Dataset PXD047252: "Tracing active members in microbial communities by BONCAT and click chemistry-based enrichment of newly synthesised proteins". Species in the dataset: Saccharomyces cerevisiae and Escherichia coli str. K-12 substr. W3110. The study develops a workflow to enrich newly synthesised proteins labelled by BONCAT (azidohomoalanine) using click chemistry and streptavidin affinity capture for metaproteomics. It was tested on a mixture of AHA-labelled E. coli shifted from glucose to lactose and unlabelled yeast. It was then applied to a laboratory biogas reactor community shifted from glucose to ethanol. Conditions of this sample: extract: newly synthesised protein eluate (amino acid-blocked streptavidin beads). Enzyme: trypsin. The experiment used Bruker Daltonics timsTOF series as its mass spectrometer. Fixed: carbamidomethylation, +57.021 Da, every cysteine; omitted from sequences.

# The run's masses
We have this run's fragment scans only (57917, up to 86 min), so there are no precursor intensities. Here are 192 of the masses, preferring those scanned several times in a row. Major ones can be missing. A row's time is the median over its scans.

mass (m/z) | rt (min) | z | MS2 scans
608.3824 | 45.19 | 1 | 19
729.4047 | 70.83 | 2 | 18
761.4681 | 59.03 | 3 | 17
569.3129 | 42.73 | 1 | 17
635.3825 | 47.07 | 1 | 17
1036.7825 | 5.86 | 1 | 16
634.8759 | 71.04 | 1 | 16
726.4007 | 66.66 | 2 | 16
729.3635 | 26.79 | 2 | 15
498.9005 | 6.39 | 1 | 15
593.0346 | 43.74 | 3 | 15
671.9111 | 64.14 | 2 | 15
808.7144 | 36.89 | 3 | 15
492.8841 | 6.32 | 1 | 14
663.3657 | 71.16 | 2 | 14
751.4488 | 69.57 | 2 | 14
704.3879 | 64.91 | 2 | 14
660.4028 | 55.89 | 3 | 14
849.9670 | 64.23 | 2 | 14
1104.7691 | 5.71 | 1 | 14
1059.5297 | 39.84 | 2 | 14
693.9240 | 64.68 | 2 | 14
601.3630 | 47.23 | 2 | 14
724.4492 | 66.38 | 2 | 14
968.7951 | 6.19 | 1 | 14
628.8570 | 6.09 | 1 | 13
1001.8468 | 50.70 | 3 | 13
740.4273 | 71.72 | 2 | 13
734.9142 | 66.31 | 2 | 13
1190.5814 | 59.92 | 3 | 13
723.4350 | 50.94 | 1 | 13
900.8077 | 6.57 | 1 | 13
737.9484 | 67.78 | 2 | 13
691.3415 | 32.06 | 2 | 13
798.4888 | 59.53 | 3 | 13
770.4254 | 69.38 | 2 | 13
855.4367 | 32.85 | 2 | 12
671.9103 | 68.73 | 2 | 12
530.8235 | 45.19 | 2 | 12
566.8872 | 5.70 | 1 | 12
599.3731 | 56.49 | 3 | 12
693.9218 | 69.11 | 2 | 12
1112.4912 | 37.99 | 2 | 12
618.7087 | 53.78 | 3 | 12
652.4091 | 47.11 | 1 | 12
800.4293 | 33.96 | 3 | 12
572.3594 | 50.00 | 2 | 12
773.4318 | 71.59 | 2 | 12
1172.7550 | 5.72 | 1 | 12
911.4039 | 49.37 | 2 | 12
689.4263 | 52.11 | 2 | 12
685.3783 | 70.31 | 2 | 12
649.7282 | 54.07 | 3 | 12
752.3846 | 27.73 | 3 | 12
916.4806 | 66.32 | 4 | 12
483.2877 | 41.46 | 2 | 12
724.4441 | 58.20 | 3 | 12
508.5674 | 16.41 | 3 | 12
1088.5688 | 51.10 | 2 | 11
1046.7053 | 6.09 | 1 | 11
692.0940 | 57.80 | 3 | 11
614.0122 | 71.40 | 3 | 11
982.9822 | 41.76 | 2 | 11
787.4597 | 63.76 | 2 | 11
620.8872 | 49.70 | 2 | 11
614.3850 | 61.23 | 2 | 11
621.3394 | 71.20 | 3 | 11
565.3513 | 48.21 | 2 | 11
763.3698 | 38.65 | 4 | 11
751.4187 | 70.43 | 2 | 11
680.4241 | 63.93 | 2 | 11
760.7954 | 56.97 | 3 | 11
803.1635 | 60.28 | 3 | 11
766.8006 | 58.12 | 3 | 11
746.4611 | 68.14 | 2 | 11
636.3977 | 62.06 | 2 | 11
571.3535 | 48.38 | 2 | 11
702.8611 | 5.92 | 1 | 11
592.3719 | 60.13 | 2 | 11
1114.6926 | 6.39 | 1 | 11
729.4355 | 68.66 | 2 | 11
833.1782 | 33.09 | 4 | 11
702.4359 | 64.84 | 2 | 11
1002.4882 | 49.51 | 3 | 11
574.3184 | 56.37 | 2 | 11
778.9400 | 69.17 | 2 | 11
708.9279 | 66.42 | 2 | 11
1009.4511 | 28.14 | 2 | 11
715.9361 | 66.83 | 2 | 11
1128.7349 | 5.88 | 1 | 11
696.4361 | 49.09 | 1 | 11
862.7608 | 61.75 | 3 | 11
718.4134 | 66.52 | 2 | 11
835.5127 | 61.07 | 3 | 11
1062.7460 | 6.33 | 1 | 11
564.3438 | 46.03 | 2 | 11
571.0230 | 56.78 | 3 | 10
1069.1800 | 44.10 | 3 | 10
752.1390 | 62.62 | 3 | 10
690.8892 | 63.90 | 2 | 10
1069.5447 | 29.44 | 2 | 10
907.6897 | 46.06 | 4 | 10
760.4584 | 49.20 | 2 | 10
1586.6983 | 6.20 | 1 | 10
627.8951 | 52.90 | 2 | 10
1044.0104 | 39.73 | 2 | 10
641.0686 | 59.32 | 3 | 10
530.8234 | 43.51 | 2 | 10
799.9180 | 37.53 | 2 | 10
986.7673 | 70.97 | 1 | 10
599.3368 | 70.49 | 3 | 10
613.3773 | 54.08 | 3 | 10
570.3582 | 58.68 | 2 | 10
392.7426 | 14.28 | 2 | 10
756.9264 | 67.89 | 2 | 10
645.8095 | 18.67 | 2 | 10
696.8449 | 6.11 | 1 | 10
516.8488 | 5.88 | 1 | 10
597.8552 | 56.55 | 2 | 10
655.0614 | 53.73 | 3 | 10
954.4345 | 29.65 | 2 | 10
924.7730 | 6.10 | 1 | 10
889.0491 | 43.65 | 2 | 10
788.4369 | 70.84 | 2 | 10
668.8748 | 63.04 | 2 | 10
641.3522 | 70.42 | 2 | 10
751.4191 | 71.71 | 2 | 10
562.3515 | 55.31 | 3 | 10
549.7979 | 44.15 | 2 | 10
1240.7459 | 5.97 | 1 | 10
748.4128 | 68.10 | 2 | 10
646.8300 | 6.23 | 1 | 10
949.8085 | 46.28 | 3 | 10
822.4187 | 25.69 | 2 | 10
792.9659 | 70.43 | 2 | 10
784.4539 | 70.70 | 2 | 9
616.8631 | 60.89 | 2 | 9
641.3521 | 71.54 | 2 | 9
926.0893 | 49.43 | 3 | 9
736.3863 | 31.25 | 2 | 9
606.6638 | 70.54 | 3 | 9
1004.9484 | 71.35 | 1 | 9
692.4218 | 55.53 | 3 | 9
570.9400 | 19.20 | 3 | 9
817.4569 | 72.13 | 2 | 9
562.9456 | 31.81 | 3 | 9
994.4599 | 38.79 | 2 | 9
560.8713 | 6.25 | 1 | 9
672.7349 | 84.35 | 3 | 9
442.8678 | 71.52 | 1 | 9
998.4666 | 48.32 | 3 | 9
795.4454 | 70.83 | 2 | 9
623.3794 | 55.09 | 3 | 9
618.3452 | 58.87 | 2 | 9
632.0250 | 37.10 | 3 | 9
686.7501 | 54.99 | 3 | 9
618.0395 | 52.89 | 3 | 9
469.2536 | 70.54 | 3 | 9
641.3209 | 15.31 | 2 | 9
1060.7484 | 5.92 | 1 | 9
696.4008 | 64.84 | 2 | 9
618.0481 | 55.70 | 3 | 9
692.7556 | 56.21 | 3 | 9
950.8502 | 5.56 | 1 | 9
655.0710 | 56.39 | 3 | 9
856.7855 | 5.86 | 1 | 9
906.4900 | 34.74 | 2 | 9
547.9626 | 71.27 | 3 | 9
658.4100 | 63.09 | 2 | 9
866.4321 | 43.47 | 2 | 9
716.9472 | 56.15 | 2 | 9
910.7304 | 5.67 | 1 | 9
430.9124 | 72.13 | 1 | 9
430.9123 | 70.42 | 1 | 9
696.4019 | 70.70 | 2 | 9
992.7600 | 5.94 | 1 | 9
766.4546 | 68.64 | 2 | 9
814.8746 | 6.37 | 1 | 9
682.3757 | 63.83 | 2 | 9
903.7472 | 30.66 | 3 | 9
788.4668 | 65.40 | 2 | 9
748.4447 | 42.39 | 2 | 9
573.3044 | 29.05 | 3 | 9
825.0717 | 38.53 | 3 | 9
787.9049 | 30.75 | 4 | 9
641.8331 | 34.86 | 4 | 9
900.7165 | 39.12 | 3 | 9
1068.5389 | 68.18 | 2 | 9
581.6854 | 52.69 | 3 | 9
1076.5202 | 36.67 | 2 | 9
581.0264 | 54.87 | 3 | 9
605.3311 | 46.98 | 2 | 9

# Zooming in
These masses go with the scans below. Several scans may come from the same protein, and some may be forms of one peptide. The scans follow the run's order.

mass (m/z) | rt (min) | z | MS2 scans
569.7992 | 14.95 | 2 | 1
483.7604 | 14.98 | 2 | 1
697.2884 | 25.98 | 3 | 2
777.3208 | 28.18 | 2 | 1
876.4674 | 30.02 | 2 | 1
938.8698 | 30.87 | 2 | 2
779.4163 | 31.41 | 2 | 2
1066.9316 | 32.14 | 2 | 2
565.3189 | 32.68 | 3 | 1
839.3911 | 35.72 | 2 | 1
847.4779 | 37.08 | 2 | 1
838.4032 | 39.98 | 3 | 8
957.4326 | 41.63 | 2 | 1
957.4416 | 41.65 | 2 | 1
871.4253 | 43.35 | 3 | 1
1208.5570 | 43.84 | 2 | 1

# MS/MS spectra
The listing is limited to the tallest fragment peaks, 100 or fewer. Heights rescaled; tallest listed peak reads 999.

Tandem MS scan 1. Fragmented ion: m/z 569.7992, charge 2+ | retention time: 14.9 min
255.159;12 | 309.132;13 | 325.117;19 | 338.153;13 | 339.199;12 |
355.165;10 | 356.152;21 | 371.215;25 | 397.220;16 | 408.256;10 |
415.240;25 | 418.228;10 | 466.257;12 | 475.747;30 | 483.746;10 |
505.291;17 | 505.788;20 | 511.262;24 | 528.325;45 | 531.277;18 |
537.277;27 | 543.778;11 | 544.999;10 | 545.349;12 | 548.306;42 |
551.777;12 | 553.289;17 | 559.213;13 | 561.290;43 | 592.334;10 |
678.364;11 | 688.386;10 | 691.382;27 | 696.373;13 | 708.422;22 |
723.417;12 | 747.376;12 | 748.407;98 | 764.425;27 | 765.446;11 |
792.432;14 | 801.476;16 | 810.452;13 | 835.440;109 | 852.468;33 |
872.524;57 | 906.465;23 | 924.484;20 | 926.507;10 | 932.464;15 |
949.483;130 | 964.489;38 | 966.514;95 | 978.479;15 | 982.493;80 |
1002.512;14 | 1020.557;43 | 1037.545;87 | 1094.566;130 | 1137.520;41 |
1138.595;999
Suggested sequence: TANSGYLTRR (confidence 99%)
Source protein: DNA-directed RNA polymerase subunit beta' (rpoC, P0A8T8)
Ion assignments:
| m/z | ion |
|---|---|
| 356.152 | b4-H2O |
| 415.240 | y3-NH3 |
| 418.228 | y7-NH3(2+) |
| 528.325 | y4-NH3 |
| 545.349 | y4 |
| 561.290 | precursor-NH3(2+) |
| 691.382 | y5-NH3 |
| 708.422 | y5 |
| 748.407 | y6-NH3 |
| 765.446 | y6 |
| 835.440 | y7-NH3 |
| 852.468 | y7 |
| 949.483 | y8-NH3 |
| 964.489 | b9 |
| 966.514 | y8 |
| 1037.545 | y9 |
| 1138.595 | precursor |

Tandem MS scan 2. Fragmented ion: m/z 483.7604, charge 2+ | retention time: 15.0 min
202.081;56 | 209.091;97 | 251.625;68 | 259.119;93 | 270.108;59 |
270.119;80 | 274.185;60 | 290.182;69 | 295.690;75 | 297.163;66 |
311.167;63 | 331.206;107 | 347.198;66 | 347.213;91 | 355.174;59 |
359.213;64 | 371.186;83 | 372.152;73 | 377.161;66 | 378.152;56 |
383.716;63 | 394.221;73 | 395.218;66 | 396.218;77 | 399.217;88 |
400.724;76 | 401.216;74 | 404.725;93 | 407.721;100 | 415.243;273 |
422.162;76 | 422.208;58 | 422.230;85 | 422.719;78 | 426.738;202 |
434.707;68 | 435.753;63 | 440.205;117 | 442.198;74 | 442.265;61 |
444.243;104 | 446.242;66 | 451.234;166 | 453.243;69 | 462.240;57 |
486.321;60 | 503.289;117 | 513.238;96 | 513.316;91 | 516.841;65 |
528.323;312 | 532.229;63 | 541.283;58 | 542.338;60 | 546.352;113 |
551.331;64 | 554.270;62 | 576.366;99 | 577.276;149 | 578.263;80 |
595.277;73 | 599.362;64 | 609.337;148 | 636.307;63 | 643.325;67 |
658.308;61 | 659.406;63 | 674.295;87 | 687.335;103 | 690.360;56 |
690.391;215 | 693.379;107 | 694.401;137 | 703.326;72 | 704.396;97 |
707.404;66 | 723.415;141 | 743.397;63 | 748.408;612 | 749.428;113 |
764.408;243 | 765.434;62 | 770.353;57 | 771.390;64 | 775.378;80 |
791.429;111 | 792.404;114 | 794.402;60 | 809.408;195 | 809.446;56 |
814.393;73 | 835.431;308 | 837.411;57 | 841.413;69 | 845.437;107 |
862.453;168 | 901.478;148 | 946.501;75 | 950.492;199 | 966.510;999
Suggested sequence: NSGYLTRR (confidence 98%)
Source protein: DNA-directed RNA polymerase subunit beta' (rpoC, P0A8T8)
Ion assignments:
| m/z | ion |
|---|---|
| 202.081 | b2 |
| 415.243 | y3-NH3 |
| 422.162 | b4 |
| 426.738 | y7(2+) |
| 528.323 | y4-NH3 |
| 636.307 | b6 |
| 748.408 | y6-NH3 |
| 764.408 | a7 |
| 765.434 | y6 |
| 775.378 | b7-NH3 |
| 792.404 | b7 |
| 835.431 | y7-NH3 |
| 966.510 | precursor |

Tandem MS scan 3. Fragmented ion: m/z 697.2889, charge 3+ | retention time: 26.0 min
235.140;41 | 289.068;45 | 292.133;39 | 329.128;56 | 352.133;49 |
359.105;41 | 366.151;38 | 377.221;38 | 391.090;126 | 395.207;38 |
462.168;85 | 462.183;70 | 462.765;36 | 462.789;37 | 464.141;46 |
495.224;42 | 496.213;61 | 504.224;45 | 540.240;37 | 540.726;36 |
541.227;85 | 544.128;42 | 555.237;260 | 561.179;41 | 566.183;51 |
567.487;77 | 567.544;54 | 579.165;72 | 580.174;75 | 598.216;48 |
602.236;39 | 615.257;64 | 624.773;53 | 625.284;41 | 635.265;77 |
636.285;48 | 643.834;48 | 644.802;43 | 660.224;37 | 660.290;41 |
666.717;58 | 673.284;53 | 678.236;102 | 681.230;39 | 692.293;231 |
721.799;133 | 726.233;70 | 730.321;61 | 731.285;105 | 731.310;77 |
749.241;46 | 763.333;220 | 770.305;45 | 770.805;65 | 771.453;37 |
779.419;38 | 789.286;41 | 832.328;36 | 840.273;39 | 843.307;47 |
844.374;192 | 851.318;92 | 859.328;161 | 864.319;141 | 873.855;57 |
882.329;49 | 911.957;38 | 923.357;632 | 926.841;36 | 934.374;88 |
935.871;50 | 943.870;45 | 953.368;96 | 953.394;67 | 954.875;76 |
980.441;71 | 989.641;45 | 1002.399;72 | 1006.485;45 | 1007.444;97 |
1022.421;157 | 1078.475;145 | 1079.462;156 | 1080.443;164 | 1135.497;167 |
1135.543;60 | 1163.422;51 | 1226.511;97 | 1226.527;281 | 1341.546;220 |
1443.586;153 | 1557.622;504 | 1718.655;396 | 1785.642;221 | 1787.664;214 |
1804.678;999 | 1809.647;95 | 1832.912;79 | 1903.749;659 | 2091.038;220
Suggested sequence: SVVSCDTDFGVCAHCYGR (confidence 99%)
Source protein: DNA-directed RNA polymerase subunit beta' (rpoC, P0A8T8)
Ion assignments:
| m/z | ion |
|---|---|
| 395.207 | y3 |
| 462.168 | internal VSCD |
| 462.183 | y7(2+) |
| 464.141 | internal SCDT |
| 540.240 | y9(2+) |
| 555.237 | y4 |
| 602.236 | y15(3+) |
| 692.293 | y5 |
| 721.799 | y12(2+) |
| 731.310 | b7-H2O |
| 763.333 | y6 |
| 770.305 | y13-H2O(2+) |
| 770.805 | y13-NH3(2+) |
| 859.328 | y14(2+) |
| 923.357 | y7 |
| 943.870 | y16-NH3(2+) |
| 1022.421 | y8 |
| 1079.462 | y9 |
| 1226.527 | y10 |
| 1341.546 | y11 |
| 1557.622 | y13 |
| 1787.664 | y15-NH3 |
| 1804.678 | y15 |
| 1903.749 | y16 |

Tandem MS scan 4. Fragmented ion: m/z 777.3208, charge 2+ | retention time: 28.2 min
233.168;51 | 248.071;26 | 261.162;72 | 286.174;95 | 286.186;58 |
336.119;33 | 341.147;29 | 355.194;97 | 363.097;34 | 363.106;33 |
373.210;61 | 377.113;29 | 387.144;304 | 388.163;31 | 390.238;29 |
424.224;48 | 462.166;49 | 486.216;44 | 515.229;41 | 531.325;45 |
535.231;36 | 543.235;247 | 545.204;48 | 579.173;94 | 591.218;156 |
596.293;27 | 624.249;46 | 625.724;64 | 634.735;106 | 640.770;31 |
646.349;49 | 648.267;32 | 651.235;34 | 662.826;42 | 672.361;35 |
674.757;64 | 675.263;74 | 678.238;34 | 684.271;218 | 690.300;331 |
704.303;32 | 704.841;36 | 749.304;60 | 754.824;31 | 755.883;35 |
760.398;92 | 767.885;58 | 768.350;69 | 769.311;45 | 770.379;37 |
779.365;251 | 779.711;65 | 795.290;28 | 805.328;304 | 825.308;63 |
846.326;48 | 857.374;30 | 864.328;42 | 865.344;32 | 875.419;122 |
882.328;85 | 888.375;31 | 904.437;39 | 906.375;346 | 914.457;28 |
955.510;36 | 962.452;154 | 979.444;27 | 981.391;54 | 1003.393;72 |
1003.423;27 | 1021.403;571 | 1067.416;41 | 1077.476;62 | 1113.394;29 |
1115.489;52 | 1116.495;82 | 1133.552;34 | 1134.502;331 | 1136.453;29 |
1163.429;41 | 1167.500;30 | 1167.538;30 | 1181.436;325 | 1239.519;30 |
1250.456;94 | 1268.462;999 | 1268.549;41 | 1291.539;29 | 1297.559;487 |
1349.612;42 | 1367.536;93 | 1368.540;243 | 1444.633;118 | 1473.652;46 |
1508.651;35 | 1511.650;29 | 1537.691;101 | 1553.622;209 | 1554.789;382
Compared with scan 3, the neutral mass is about 536.22 Da lighter. Moved by the same mass: scan 3's y7 to 387.144 (y3 here), y9 to 543.235 (y5 here), y10 to 690.300 (y6 here), y11 to 805.328 (y7 here), y13 to 1021.403 (y9 here).
Suggested sequence: SVVSCDTDFGVCAH (confidence 99%)
Source protein: DNA-directed RNA polymerase subunit beta' (rpoC, P0A8T8)
Ion assignments:
| m/z | ion |
|---|---|
| 248.071 | internal SC |
| 286.174 | b3 |
| 355.194 | b4-H2O |
| 363.097 | internal SCD |
| 373.210 | b4 |
| 377.113 | internal CDT |
| 387.144 | y3 |
| 388.163 | internal GVCA |
| 462.166 | internal VSCD |
| 486.216 | y4 |
| 515.229 | b5-H2O |
| 543.235 | y5 |
| 591.218 | y10(2+) |
| 625.724 | y11-H2O(2+) |
| 634.735 | y11(2+) |
| 648.267 | b6 |
| 675.263 | y12-H2O(2+) |
| 684.271 | y12(2+) |
| 690.300 | y6 |
| 749.304 | b7 |
| 805.328 | y7 |
| 846.326 | b8-H2O |
| 864.328 | b8 |
| 888.375 | y8-H2O |
| 906.375 | y8 |
| 1003.393 | y9-H2O |
| 1021.403 | y9 |
| 1163.429 | y10-H2O |
| 1167.500 | b11 |
| 1181.436 | y10 |
| 1250.456 | y11-H2O |
| 1268.462 | y11 |
| 1367.536 | y12 |

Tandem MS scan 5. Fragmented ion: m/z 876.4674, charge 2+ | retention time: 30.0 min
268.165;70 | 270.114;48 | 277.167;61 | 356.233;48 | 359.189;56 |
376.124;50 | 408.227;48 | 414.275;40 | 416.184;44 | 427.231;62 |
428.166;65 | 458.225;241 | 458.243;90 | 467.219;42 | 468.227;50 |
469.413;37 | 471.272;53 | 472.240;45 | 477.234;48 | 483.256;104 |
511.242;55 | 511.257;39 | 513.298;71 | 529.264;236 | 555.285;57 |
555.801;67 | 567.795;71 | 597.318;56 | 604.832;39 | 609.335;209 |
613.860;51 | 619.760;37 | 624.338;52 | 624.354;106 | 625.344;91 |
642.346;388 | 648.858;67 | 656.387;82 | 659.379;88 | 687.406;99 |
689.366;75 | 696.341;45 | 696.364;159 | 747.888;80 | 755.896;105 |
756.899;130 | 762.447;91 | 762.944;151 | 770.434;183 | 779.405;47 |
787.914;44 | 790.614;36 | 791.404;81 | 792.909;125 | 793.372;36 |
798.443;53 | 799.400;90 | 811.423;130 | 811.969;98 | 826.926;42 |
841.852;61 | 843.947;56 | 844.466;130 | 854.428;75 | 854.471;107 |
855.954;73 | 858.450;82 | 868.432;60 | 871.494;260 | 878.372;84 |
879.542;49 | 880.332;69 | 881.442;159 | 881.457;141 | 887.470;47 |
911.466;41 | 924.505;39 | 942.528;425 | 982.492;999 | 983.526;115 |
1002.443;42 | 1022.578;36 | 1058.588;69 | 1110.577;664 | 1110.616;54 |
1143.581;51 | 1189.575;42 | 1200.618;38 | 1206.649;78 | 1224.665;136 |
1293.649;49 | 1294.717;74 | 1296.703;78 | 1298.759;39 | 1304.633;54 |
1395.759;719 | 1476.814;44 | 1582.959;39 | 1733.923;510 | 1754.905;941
Suggested sequence: GLADTALKTANSGYLTR (confidence 99%)
Source protein: DNA-directed RNA polymerase subunit beta' (rpoC, P0A8T8)
Ion assignments:
| m/z | ion |
|---|---|
| 458.225 | b5 |
| 511.257 | b6-H2O |
| 529.264 | b6 |
| 555.801 | y10(2+) |
| 609.335 | y5 |
| 624.338 | b7-H2O |
| 642.346 | b7 |
| 689.366 | y13-H2O(2+) |
| 696.364 | y6 |
| 755.896 | y14(2+) |
| 770.434 | b8 |
| 791.404 | y15(2+) |
| 793.372 | y7-NH3 |
| 854.471 | b9-NH3 |
| 871.494 | b9 |
| 881.442 | y8 |
| 924.505 | b10-H2O |
| 942.528 | b10 |
| 982.492 | y9 |
| 1110.577 | y10 |
| 1143.581 | b12 |
| 1200.618 | b13 |
| 1206.649 | y11-NH3 |
| 1294.717 | y12 |
| 1395.759 | y13 |

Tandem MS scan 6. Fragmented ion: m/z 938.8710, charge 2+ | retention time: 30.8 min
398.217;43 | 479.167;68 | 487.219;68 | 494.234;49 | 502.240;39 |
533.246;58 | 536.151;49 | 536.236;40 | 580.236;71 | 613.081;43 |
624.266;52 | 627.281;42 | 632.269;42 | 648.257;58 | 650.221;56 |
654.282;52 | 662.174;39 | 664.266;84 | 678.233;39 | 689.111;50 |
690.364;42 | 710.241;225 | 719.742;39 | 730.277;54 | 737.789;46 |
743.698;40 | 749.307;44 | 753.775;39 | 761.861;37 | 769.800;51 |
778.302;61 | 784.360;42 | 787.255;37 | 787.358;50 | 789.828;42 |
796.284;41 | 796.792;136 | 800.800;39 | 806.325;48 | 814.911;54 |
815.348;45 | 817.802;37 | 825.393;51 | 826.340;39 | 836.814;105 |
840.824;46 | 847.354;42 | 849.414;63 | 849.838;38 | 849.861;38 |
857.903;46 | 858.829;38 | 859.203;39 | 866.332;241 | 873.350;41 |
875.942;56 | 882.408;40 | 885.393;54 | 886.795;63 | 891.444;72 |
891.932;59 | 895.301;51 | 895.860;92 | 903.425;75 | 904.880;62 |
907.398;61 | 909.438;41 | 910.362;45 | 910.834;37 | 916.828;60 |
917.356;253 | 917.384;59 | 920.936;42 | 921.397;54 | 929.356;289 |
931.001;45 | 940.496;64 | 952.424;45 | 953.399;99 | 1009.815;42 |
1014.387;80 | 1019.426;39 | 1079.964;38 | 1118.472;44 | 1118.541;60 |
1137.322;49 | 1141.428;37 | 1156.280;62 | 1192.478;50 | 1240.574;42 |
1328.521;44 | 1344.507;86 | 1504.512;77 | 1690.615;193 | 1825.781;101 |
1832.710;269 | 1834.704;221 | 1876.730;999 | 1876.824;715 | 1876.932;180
Against scan 3, this peptide measures about 213.12 Da lighter. Shifted by that mass: scan 3's y5 to 479.167 (y3 here), y7 to 710.241 (y5 here), y9 to 866.332 (y7 here), y13 to 1344.507 (y11 here), y16 to 1690.615 (y14 here).
Suggested sequence: SVVSCDTDFGVCAHCY (confidence 85%)
Source protein: DNA-directed RNA polymerase subunit beta' (rpoC, P0A8T8)
Ion assignments:
| m/z | ion |
|---|---|
| 479.167 | y3 |
| 533.246 | b5 |
| 648.257 | b6 |
| 710.241 | y5 |
| 749.307 | b7 |
| 796.284 | y13(2+) |
| 836.814 | y14-H2O(2+) |
| 866.332 | y7 |
| 1344.507 | y11 |
| 1504.512 | y12 |
| 1690.615 | y14 |
| 1876.730 | precursor |

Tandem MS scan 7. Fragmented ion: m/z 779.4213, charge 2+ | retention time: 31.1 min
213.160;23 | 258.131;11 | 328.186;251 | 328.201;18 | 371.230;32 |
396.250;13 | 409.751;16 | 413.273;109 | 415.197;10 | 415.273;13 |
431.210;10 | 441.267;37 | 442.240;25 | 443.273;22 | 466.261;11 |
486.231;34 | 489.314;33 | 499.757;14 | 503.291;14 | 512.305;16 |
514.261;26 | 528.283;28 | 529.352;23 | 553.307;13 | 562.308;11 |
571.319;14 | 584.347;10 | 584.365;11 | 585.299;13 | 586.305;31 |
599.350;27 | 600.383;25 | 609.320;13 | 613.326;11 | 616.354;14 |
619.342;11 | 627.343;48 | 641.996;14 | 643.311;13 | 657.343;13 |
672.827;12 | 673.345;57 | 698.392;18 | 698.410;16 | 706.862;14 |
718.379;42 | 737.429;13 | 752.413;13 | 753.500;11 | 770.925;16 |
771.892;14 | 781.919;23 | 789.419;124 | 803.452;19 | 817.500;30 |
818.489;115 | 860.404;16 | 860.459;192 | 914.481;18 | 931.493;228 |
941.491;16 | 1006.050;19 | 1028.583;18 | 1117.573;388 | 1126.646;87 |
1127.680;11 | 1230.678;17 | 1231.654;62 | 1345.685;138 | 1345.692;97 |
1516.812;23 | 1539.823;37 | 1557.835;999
Suggested sequence: VIDIWAAANDRVSK (confidence 99%)
Source protein: DNA-directed RNA polymerase subunit beta' (rpoC, P0A8T8)
Ion assignments:
| m/z | ion |
|---|---|
| 213.160 | b2 |
| 328.186 | b3 |
| 413.273 | a4 |
| 415.197 | internal DIW |
| 441.267 | b4 |
| 486.231 | internal DIWA |
| 489.314 | y4 |
| 528.283 | internal IDIW |
| 599.350 | a5 |
| 613.326 | b11(2+) |
| 627.343 | b5 |
| 673.345 | y12(2+) |
| 698.392 | b6 |
| 718.379 | y6 |
| 789.419 | y7 |
| 860.459 | y8 |
| 914.481 | y9-NH3 |
| 931.493 | y9 |
| 1117.573 | y10 |
| 1345.685 | y12 |
| 1557.835 | precursor |

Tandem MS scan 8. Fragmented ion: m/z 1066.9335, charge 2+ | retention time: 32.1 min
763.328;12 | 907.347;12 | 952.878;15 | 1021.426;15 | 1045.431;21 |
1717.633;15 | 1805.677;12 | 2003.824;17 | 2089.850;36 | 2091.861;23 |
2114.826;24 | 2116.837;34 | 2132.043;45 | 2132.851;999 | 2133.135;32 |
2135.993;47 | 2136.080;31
Suggested sequence: [+43.0058]-SVVSCDTDFGVCAHCYGR (confidence 35%)
Source protein: DNA-directed RNA polymerase subunit beta' (rpoC, P0A8T8), if the peptide is right
Ion assignments:
| m/z | ion |
|---|---|
| 763.328 | y6 |
| 907.347 | b8 |
| 1717.633 | y14 |
| 2132.851 | precursor |

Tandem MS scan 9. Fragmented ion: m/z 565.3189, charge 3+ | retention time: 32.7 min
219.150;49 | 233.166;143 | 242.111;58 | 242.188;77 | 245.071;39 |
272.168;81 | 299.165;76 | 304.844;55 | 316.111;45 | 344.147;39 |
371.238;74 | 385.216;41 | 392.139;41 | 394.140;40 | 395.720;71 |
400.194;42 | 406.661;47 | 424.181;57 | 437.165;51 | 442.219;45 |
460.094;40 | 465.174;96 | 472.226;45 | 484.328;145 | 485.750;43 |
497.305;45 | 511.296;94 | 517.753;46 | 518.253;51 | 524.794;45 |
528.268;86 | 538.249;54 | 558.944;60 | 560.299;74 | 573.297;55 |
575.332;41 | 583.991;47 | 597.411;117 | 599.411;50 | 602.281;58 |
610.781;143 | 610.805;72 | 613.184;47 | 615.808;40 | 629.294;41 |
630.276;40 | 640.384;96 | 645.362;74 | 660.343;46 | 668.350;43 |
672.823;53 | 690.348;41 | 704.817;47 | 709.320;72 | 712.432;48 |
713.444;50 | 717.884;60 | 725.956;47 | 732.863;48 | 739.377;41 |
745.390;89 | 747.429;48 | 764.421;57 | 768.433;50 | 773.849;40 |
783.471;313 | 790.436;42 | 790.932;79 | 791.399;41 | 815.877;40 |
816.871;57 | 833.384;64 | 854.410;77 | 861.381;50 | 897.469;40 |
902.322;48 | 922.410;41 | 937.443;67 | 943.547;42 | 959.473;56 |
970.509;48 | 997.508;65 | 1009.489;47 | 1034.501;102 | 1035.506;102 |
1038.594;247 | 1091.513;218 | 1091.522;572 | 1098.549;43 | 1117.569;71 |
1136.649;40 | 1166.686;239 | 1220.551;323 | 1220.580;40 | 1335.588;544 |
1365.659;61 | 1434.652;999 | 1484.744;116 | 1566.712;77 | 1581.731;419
Suggested sequence: AEDVLKPGTADILVPR (confidence 99%)
Source protein: DNA-directed RNA polymerase subunit beta' (rpoC, P0A8T8)
Ion assignments:
| m/z | ion |
|---|---|
| 272.168 | y2 |
| 316.111 | b3 |
| 371.238 | y3 |
| 484.328 | y4 |
| 511.296 | y10-NH3(2+) |
| 528.268 | b5 |
| 575.332 | y11-NH3(2+) |
| 597.411 | y5 |
| 640.384 | y12(2+) |
| 712.432 | y6 |
| 747.429 | y14(2+) |
| 783.471 | y7 |
| 1038.594 | y10 |
| 1166.686 | y11 |

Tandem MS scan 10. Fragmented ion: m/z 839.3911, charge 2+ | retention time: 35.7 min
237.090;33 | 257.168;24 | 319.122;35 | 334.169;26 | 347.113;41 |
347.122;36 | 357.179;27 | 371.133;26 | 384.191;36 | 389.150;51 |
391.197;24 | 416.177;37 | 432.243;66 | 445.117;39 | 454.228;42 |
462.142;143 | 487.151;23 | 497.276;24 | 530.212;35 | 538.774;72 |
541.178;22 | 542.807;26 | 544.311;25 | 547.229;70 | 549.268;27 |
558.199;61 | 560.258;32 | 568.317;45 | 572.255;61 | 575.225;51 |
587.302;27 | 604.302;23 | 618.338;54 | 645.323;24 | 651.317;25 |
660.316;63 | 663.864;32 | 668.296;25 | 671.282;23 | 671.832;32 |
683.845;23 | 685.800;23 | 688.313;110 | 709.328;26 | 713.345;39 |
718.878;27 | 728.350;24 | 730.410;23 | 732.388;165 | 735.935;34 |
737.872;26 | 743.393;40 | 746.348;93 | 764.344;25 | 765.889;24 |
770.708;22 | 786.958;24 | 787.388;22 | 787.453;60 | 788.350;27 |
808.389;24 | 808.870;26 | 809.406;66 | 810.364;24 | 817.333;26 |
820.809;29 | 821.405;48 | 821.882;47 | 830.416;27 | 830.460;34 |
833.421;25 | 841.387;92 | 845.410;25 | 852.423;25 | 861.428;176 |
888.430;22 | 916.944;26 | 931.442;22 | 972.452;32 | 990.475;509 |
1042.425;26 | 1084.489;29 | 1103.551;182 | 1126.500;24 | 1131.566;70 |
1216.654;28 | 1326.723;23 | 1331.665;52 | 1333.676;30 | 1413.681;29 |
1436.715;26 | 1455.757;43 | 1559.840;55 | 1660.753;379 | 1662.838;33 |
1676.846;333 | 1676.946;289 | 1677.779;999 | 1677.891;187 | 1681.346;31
Suggested sequence: WCDLLEENSVDAVK (confidence 99%)
Source protein: DNA-directed RNA polymerase subunit beta' (rpoC, P0A8T8)
Ion assignments:
| m/z | ion |
|---|---|
| 319.122 | a2 |
| 347.113 | b2 |
| 389.150 | internal CDL |
| 416.177 | internal NSVD |
| 432.243 | y4 |
| 462.142 | b3 |
| 547.229 | a4 |
| 575.225 | b4 |
| 618.338 | y6 |
| 660.316 | a5 |
| 688.313 | b5 |
| 732.388 | y7 |
| 746.348 | y13(2+) |
| 861.428 | y8 |
| 972.452 | y9-H2O |
| 990.475 | y9 |
| 1042.425 | b8-H2O |
| 1103.551 | y10 |
| 1216.654 | y11 |
| 1331.665 | y12 |
| 1677.779 | precursor |

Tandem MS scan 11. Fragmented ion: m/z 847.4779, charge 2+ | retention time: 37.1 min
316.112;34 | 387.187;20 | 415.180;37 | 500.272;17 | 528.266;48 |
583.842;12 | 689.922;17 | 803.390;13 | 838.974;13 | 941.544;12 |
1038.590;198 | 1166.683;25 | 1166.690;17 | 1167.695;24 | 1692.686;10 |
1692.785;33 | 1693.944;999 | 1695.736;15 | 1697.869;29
Same neutral mass as scan 9, at another charge, but 4 min later. Recurring here: that scan's b3, b5, y10 and y11.
Suggested sequence: AEDVLKPGTADILVPR (confidence 90%)
Source protein: DNA-directed RNA polymerase subunit beta' (rpoC, P0A8T8)
Ion assignments:
| m/z | ion |
|---|---|
| 316.112 | b3 |
| 387.187 | a4 |
| 415.180 | b4 |
| 500.272 | a5 |
| 528.266 | b5 |
| 583.842 | y11(2+) |
| 689.922 | y13(2+) |
| 838.974 | precursor-NH3(2+) |
| 941.544 | y9 |
| 1038.590 | y10 |
| 1166.690 | y11 |
| 1167.695 | y11 13C |
| 1693.944 | precursor |

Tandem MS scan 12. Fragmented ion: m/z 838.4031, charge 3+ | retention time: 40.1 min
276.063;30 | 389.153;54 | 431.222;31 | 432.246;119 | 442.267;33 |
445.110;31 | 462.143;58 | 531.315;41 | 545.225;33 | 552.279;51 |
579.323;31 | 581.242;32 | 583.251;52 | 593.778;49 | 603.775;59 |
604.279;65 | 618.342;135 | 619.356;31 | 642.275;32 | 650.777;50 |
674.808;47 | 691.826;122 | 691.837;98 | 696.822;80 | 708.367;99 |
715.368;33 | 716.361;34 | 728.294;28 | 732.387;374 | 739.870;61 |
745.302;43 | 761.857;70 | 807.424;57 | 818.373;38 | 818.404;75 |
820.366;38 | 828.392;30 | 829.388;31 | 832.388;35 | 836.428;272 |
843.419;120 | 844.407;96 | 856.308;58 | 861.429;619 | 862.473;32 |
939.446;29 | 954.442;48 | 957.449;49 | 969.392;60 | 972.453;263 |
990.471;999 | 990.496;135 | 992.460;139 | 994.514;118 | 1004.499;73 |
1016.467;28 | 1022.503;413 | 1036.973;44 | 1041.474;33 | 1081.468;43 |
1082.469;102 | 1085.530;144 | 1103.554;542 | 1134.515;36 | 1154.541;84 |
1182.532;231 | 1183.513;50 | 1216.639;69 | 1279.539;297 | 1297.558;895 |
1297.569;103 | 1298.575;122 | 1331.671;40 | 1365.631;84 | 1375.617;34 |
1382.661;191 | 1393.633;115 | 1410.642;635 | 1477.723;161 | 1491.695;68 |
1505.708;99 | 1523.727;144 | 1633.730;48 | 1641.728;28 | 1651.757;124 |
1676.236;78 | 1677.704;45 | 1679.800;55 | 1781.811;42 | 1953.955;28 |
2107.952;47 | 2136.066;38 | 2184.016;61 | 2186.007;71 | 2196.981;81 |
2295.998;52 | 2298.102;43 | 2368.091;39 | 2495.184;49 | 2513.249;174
Against scan 10, this peptide measures about 835.42 Da heavier. The peaks in common include that scan's y4, y6, y7, y8, y9, y10, y11 and y12. Moved by the same mass: scan 10's b2 to 1182.532 (b9 here), b3 to 1297.558 (b10 here), b4 to 1410.642 (b11 here), b5 to 1523.727 (b12 here).
Suggested sequence: NTLLHEQWCDLLEENSVDAVK (confidence 99%)
Source protein: DNA-directed RNA polymerase subunit beta' (rpoC, P0A8T8)
Ion assignments:
| m/z | ion |
|---|---|
| 276.063 | internal CD |
| 431.222 | y8(2+) |
| 432.246 | y4 |
| 442.267 | b4 |
| 462.143 | internal WCD |
| 531.315 | y5 |
| 552.279 | y10(2+) |
| 579.323 | b5 |
| 581.242 | internal HEQW |
| 583.251 | b9-NH3(2+) |
| 618.342 | y6 |
| 696.822 | b11-H2O(2+) |
| 708.367 | b6 |
| 732.387 | y7 |
| 818.373 | b13-NH3(2+) |
| 836.428 | b7 |
| 843.419 | y8-H2O |
| 844.407 | y8-NH3 |
| 861.429 | y8 |
| 972.453 | y9-H2O |
| 990.471 | y9 |
| 994.514 | a8 |
| 1004.499 | b8-H2O |
| 1022.503 | b8 |
| 1041.474 | b17(2+) |
| 1103.554 | y10 |
| 1134.515 | b19(2+) |
| 1154.541 | a9 |
| 1182.532 | b9 |
| 1216.639 | y11 |
| 1279.539 | b10-H2O |
| 1297.558 | b10 |
| 1331.671 | y12 |
| 1410.642 | b11 |
| 1491.695 | y13 |
| 1505.708 | b12-H2O |
| 1523.727 | b12 |
| 1781.811 | b14 |
| 2196.981 | b18 |
| 2298.102 | y19 |

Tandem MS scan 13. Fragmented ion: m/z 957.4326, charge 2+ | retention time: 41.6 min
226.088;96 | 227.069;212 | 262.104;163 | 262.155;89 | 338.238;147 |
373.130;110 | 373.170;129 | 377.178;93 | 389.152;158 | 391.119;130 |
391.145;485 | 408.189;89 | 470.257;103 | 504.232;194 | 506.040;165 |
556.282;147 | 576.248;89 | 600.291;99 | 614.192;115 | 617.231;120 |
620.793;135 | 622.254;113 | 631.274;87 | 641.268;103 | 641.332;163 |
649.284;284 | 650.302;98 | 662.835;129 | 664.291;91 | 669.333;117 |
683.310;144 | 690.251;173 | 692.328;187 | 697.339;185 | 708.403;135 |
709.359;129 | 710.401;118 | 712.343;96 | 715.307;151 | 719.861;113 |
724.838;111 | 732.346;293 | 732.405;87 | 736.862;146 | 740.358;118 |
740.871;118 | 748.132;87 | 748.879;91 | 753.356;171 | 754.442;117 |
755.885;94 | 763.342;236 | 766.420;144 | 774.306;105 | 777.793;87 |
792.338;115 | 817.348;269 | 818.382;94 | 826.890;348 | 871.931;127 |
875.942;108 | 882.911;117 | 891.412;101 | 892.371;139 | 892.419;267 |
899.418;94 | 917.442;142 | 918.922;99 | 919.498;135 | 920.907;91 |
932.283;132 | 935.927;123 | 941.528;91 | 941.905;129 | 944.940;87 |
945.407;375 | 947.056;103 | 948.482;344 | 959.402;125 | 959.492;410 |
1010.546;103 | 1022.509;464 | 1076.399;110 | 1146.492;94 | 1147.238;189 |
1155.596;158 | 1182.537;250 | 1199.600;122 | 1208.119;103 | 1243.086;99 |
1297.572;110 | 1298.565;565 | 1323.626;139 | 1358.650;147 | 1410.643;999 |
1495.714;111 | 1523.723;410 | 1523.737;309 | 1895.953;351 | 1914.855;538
Against scan 12, this peptide measures about 599.34 Da lighter. Recurring here: scan 12's b8, b9, b10, b11 and b12. Moved by the same mass: that scan's y9 to 391.145 (y3 here), y12 to 732.346 (y6 here), y13 to 892.371 (y7 here).
Suggested sequence: NTLLHEQWCDLLEEN (confidence 98%)
Source protein: DNA-directed RNA polymerase subunit beta' (rpoC, P0A8T8)
Ion assignments:
| m/z | ion |
|---|---|
| 262.104 | y2 |
| 373.130 | y3-H2O |
| 389.152 | internal CDL |
| 391.145 | y3 |
| 504.232 | y4 |
| 600.291 | y5-NH3 |
| 649.284 | b10(2+) |
| 715.307 | y6-NH3 |
| 732.346 | y6 |
| 753.356 | b12-H2O(2+) |
| 818.382 | b13-NH3(2+) |
| 826.890 | b13(2+) |
| 882.911 | b14-NH3(2+) |
| 891.412 | b14(2+) |
| 892.371 | y7 |
| 1022.509 | b8 |
| 1182.537 | b9 |
| 1297.572 | b10 |
| 1410.643 | b11 |
| 1523.737 | b12 |

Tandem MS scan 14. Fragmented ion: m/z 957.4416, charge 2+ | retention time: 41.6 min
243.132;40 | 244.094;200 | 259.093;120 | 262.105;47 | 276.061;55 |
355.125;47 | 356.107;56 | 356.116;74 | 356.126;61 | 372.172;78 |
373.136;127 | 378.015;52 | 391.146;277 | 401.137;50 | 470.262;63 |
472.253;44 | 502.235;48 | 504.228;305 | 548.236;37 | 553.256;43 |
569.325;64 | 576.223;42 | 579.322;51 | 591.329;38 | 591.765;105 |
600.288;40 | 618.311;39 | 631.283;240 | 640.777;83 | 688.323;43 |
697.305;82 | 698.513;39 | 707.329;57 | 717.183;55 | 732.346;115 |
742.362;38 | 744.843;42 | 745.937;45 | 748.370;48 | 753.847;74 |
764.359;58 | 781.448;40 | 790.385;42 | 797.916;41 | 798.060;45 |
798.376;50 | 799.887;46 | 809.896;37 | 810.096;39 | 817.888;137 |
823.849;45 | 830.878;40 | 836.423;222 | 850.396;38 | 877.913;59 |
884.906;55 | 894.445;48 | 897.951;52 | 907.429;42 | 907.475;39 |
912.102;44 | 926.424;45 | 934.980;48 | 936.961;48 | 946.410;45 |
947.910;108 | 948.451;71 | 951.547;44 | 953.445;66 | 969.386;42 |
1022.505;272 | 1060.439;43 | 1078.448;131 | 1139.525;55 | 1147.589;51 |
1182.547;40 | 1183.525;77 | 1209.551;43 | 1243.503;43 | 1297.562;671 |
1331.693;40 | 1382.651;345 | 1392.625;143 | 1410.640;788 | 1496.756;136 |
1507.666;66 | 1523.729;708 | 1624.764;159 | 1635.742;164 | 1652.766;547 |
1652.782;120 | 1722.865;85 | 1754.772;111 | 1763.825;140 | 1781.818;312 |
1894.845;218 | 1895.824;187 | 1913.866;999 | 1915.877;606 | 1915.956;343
Same precursor as scan 13 and at about the same time. Shared peaks include scan 13's b9, b10, b11, b12, y2, y3, y4 and y6.
Suggested sequence: NTLLHEQWCDLLEEN (confidence 99%)
Source protein: DNA-directed RNA polymerase subunit beta' (rpoC, P0A8T8)
Ion assignments:
| m/z | ion |
|---|---|
| 243.132 | internal LE |
| 244.094 | y2-H2O |
| 259.093 | internal EE |
| 262.105 | y2 |
| 373.136 | y3-H2O |
| 391.146 | y3 |
| 502.235 | internal CDLL |
| 504.228 | y4 |
| 579.322 | b5 |
| 591.765 | b9(2+) |
| 600.288 | y5-NH3 |
| 640.777 | b10-NH3(2+) |
| 697.305 | b11-NH3(2+) |
| 732.346 | y6 |
| 753.847 | b12-NH3(2+) |
| 817.888 | b13-H2O(2+) |
| 836.423 | b7 |
| 1022.505 | b8 |
| 1060.439 | y8-H2O |
| 1078.448 | y8 |
| 1182.547 | b9 |
| 1297.562 | b10 |
| 1382.651 | a11 |
| 1392.625 | b11-H2O |
| 1410.640 | b11 |
| 1523.729 | b12 |
| 1635.742 | b13-NH3 |
| 1652.766 | b13 |
| 1763.825 | b14-H2O |
| 1781.818 | b14 |
| 1913.866 | precursor |

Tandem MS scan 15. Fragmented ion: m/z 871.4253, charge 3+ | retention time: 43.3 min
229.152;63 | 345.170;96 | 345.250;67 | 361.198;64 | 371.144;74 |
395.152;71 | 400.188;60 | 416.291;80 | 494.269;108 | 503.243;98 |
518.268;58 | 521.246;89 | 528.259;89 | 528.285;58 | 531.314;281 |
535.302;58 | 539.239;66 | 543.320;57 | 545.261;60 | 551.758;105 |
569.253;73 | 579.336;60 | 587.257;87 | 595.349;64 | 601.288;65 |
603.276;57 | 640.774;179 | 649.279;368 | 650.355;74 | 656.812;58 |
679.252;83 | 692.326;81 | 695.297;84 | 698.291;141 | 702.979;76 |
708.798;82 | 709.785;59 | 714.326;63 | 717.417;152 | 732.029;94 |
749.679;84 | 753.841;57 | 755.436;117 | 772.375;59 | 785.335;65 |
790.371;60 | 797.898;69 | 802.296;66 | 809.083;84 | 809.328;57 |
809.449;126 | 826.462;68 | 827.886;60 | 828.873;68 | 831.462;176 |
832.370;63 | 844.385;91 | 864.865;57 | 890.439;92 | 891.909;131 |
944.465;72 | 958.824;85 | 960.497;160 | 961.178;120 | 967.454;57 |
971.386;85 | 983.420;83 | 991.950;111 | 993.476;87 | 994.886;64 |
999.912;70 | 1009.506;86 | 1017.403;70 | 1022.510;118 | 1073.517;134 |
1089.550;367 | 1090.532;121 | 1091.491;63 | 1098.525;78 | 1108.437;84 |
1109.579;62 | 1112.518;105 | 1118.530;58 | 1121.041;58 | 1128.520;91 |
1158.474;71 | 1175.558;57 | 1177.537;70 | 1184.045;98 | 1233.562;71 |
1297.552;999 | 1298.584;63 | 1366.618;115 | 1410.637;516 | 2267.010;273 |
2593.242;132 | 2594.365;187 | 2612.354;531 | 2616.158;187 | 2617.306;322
Relative to scan 12, this peptide measures about 99.07 Da heavier. Recurring here: that scan's b5, b8, b10 and b11. Shifted by that mass, divided by the ion's charge: scan 12's b19(2+) to 1184.045 (b20(2+) here), y4 to 531.314 (y5 here), y6 to 717.417 (y7 here), y7 to 831.462 (y8 here), y8 to 960.497 (y9 here).
Suggested sequence: NTLLHEQWCDLLEENSVDAVKV (confidence 99%)
Source protein: DNA-directed RNA polymerase subunit beta' (rpoC, P0A8T8)
Ion assignments:
| m/z | ion |
|---|---|
| 229.152 | y2-NH3 |
| 345.250 | y3 |
| 416.291 | y4 |
| 503.243 | b8-NH3(2+) |
| 531.314 | y5 |
| 579.336 | b5 |
| 640.774 | b10-NH3(2+) |
| 649.279 | b10(2+) |
| 717.417 | y7 |
| 753.841 | b12-NH3(2+) |
| 831.462 | y8 |
| 960.497 | y9 |
| 983.420 | b16-NH3(2+) |
| 991.950 | b16(2+) |
| 1022.510 | b8 |
| 1089.550 | y10 |
| 1175.558 | b20-NH3(2+) |
| 1184.045 | b20(2+) |
| 1297.552 | b10 |
| 1410.637 | b11 |

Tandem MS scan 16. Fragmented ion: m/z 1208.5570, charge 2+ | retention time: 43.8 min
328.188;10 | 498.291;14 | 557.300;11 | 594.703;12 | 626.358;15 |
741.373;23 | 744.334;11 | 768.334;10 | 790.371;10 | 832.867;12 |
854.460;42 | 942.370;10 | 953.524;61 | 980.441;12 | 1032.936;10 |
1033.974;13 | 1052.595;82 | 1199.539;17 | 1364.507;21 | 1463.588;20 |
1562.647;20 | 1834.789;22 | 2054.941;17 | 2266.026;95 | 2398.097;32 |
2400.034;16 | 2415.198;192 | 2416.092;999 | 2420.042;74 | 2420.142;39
Suggested sequence: LVDVAQDLVVTEDDCGTHEGIM (confidence 90%)
Source protein: DNA-directed RNA polymerase subunit beta' (rpoC, P0A8T8)
Ion assignments:
| m/z | ion |
|---|---|
| 328.188 | b3 |
| 498.291 | b5 |
| 626.358 | b6 |
| 741.373 | b7 |
| 744.334 | y7 |
| 854.460 | b8 |
| 953.524 | b9 |
| 1052.595 | b10 |
| 1199.539 | precursor-H2O(2+) |
| 1364.507 | y12 |
| 1463.588 | y13 |
| 1562.647 | y14 |
| 2416.092 | precursor |

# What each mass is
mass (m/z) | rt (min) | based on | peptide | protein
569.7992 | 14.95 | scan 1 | TANSGYLTRR | rpoC
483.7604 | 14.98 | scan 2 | NSGYLTRR | rpoC
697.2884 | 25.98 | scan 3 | SVVSCDTDFGVCAHCYGR | rpoC
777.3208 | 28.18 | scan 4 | SVVSCDTDFGVCAH | rpoC
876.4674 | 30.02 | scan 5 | GLADTALKTANSGYLTR | rpoC
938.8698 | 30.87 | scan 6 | SVVSCDTDFGVCAHCY | rpoC
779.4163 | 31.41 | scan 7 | VIDIWAAANDRVSK | rpoC
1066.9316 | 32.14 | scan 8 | [+43.0058]-SVVSCDTDFGVCAHCYGR (only a guess) | rpoC, if the peptide is right
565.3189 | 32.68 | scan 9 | AEDVLKPGTADILVPR | rpoC
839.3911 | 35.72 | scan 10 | WCDLLEENSVDAVK | rpoC
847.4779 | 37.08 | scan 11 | AEDVLKPGTADILVPR | rpoC
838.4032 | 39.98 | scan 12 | NTLLHEQWCDLLEENSVDAVK | rpoC
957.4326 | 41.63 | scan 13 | NTLLHEQWCDLLEEN | rpoC
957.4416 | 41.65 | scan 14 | NTLLHEQWCDLLEEN | rpoC
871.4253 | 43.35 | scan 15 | NTLLHEQWCDLLEENSVDAVKV | rpoC
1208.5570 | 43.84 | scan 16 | LVDVAQDLVVTEDDCGTHEGIM | rpoC

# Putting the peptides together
- Scans 1, 2, 3, 4, 5, 6, 7, 9, 10, 11, 12, 13, 14, 15 and 16: 13 peptides of DNA-directed RNA polymerase subunit beta' (rpoC, P0A8T8). These scans cover residues 682-695, 782-821, 845-882 and 884-901 of its 1407 residues. Scan 8 may belong here too.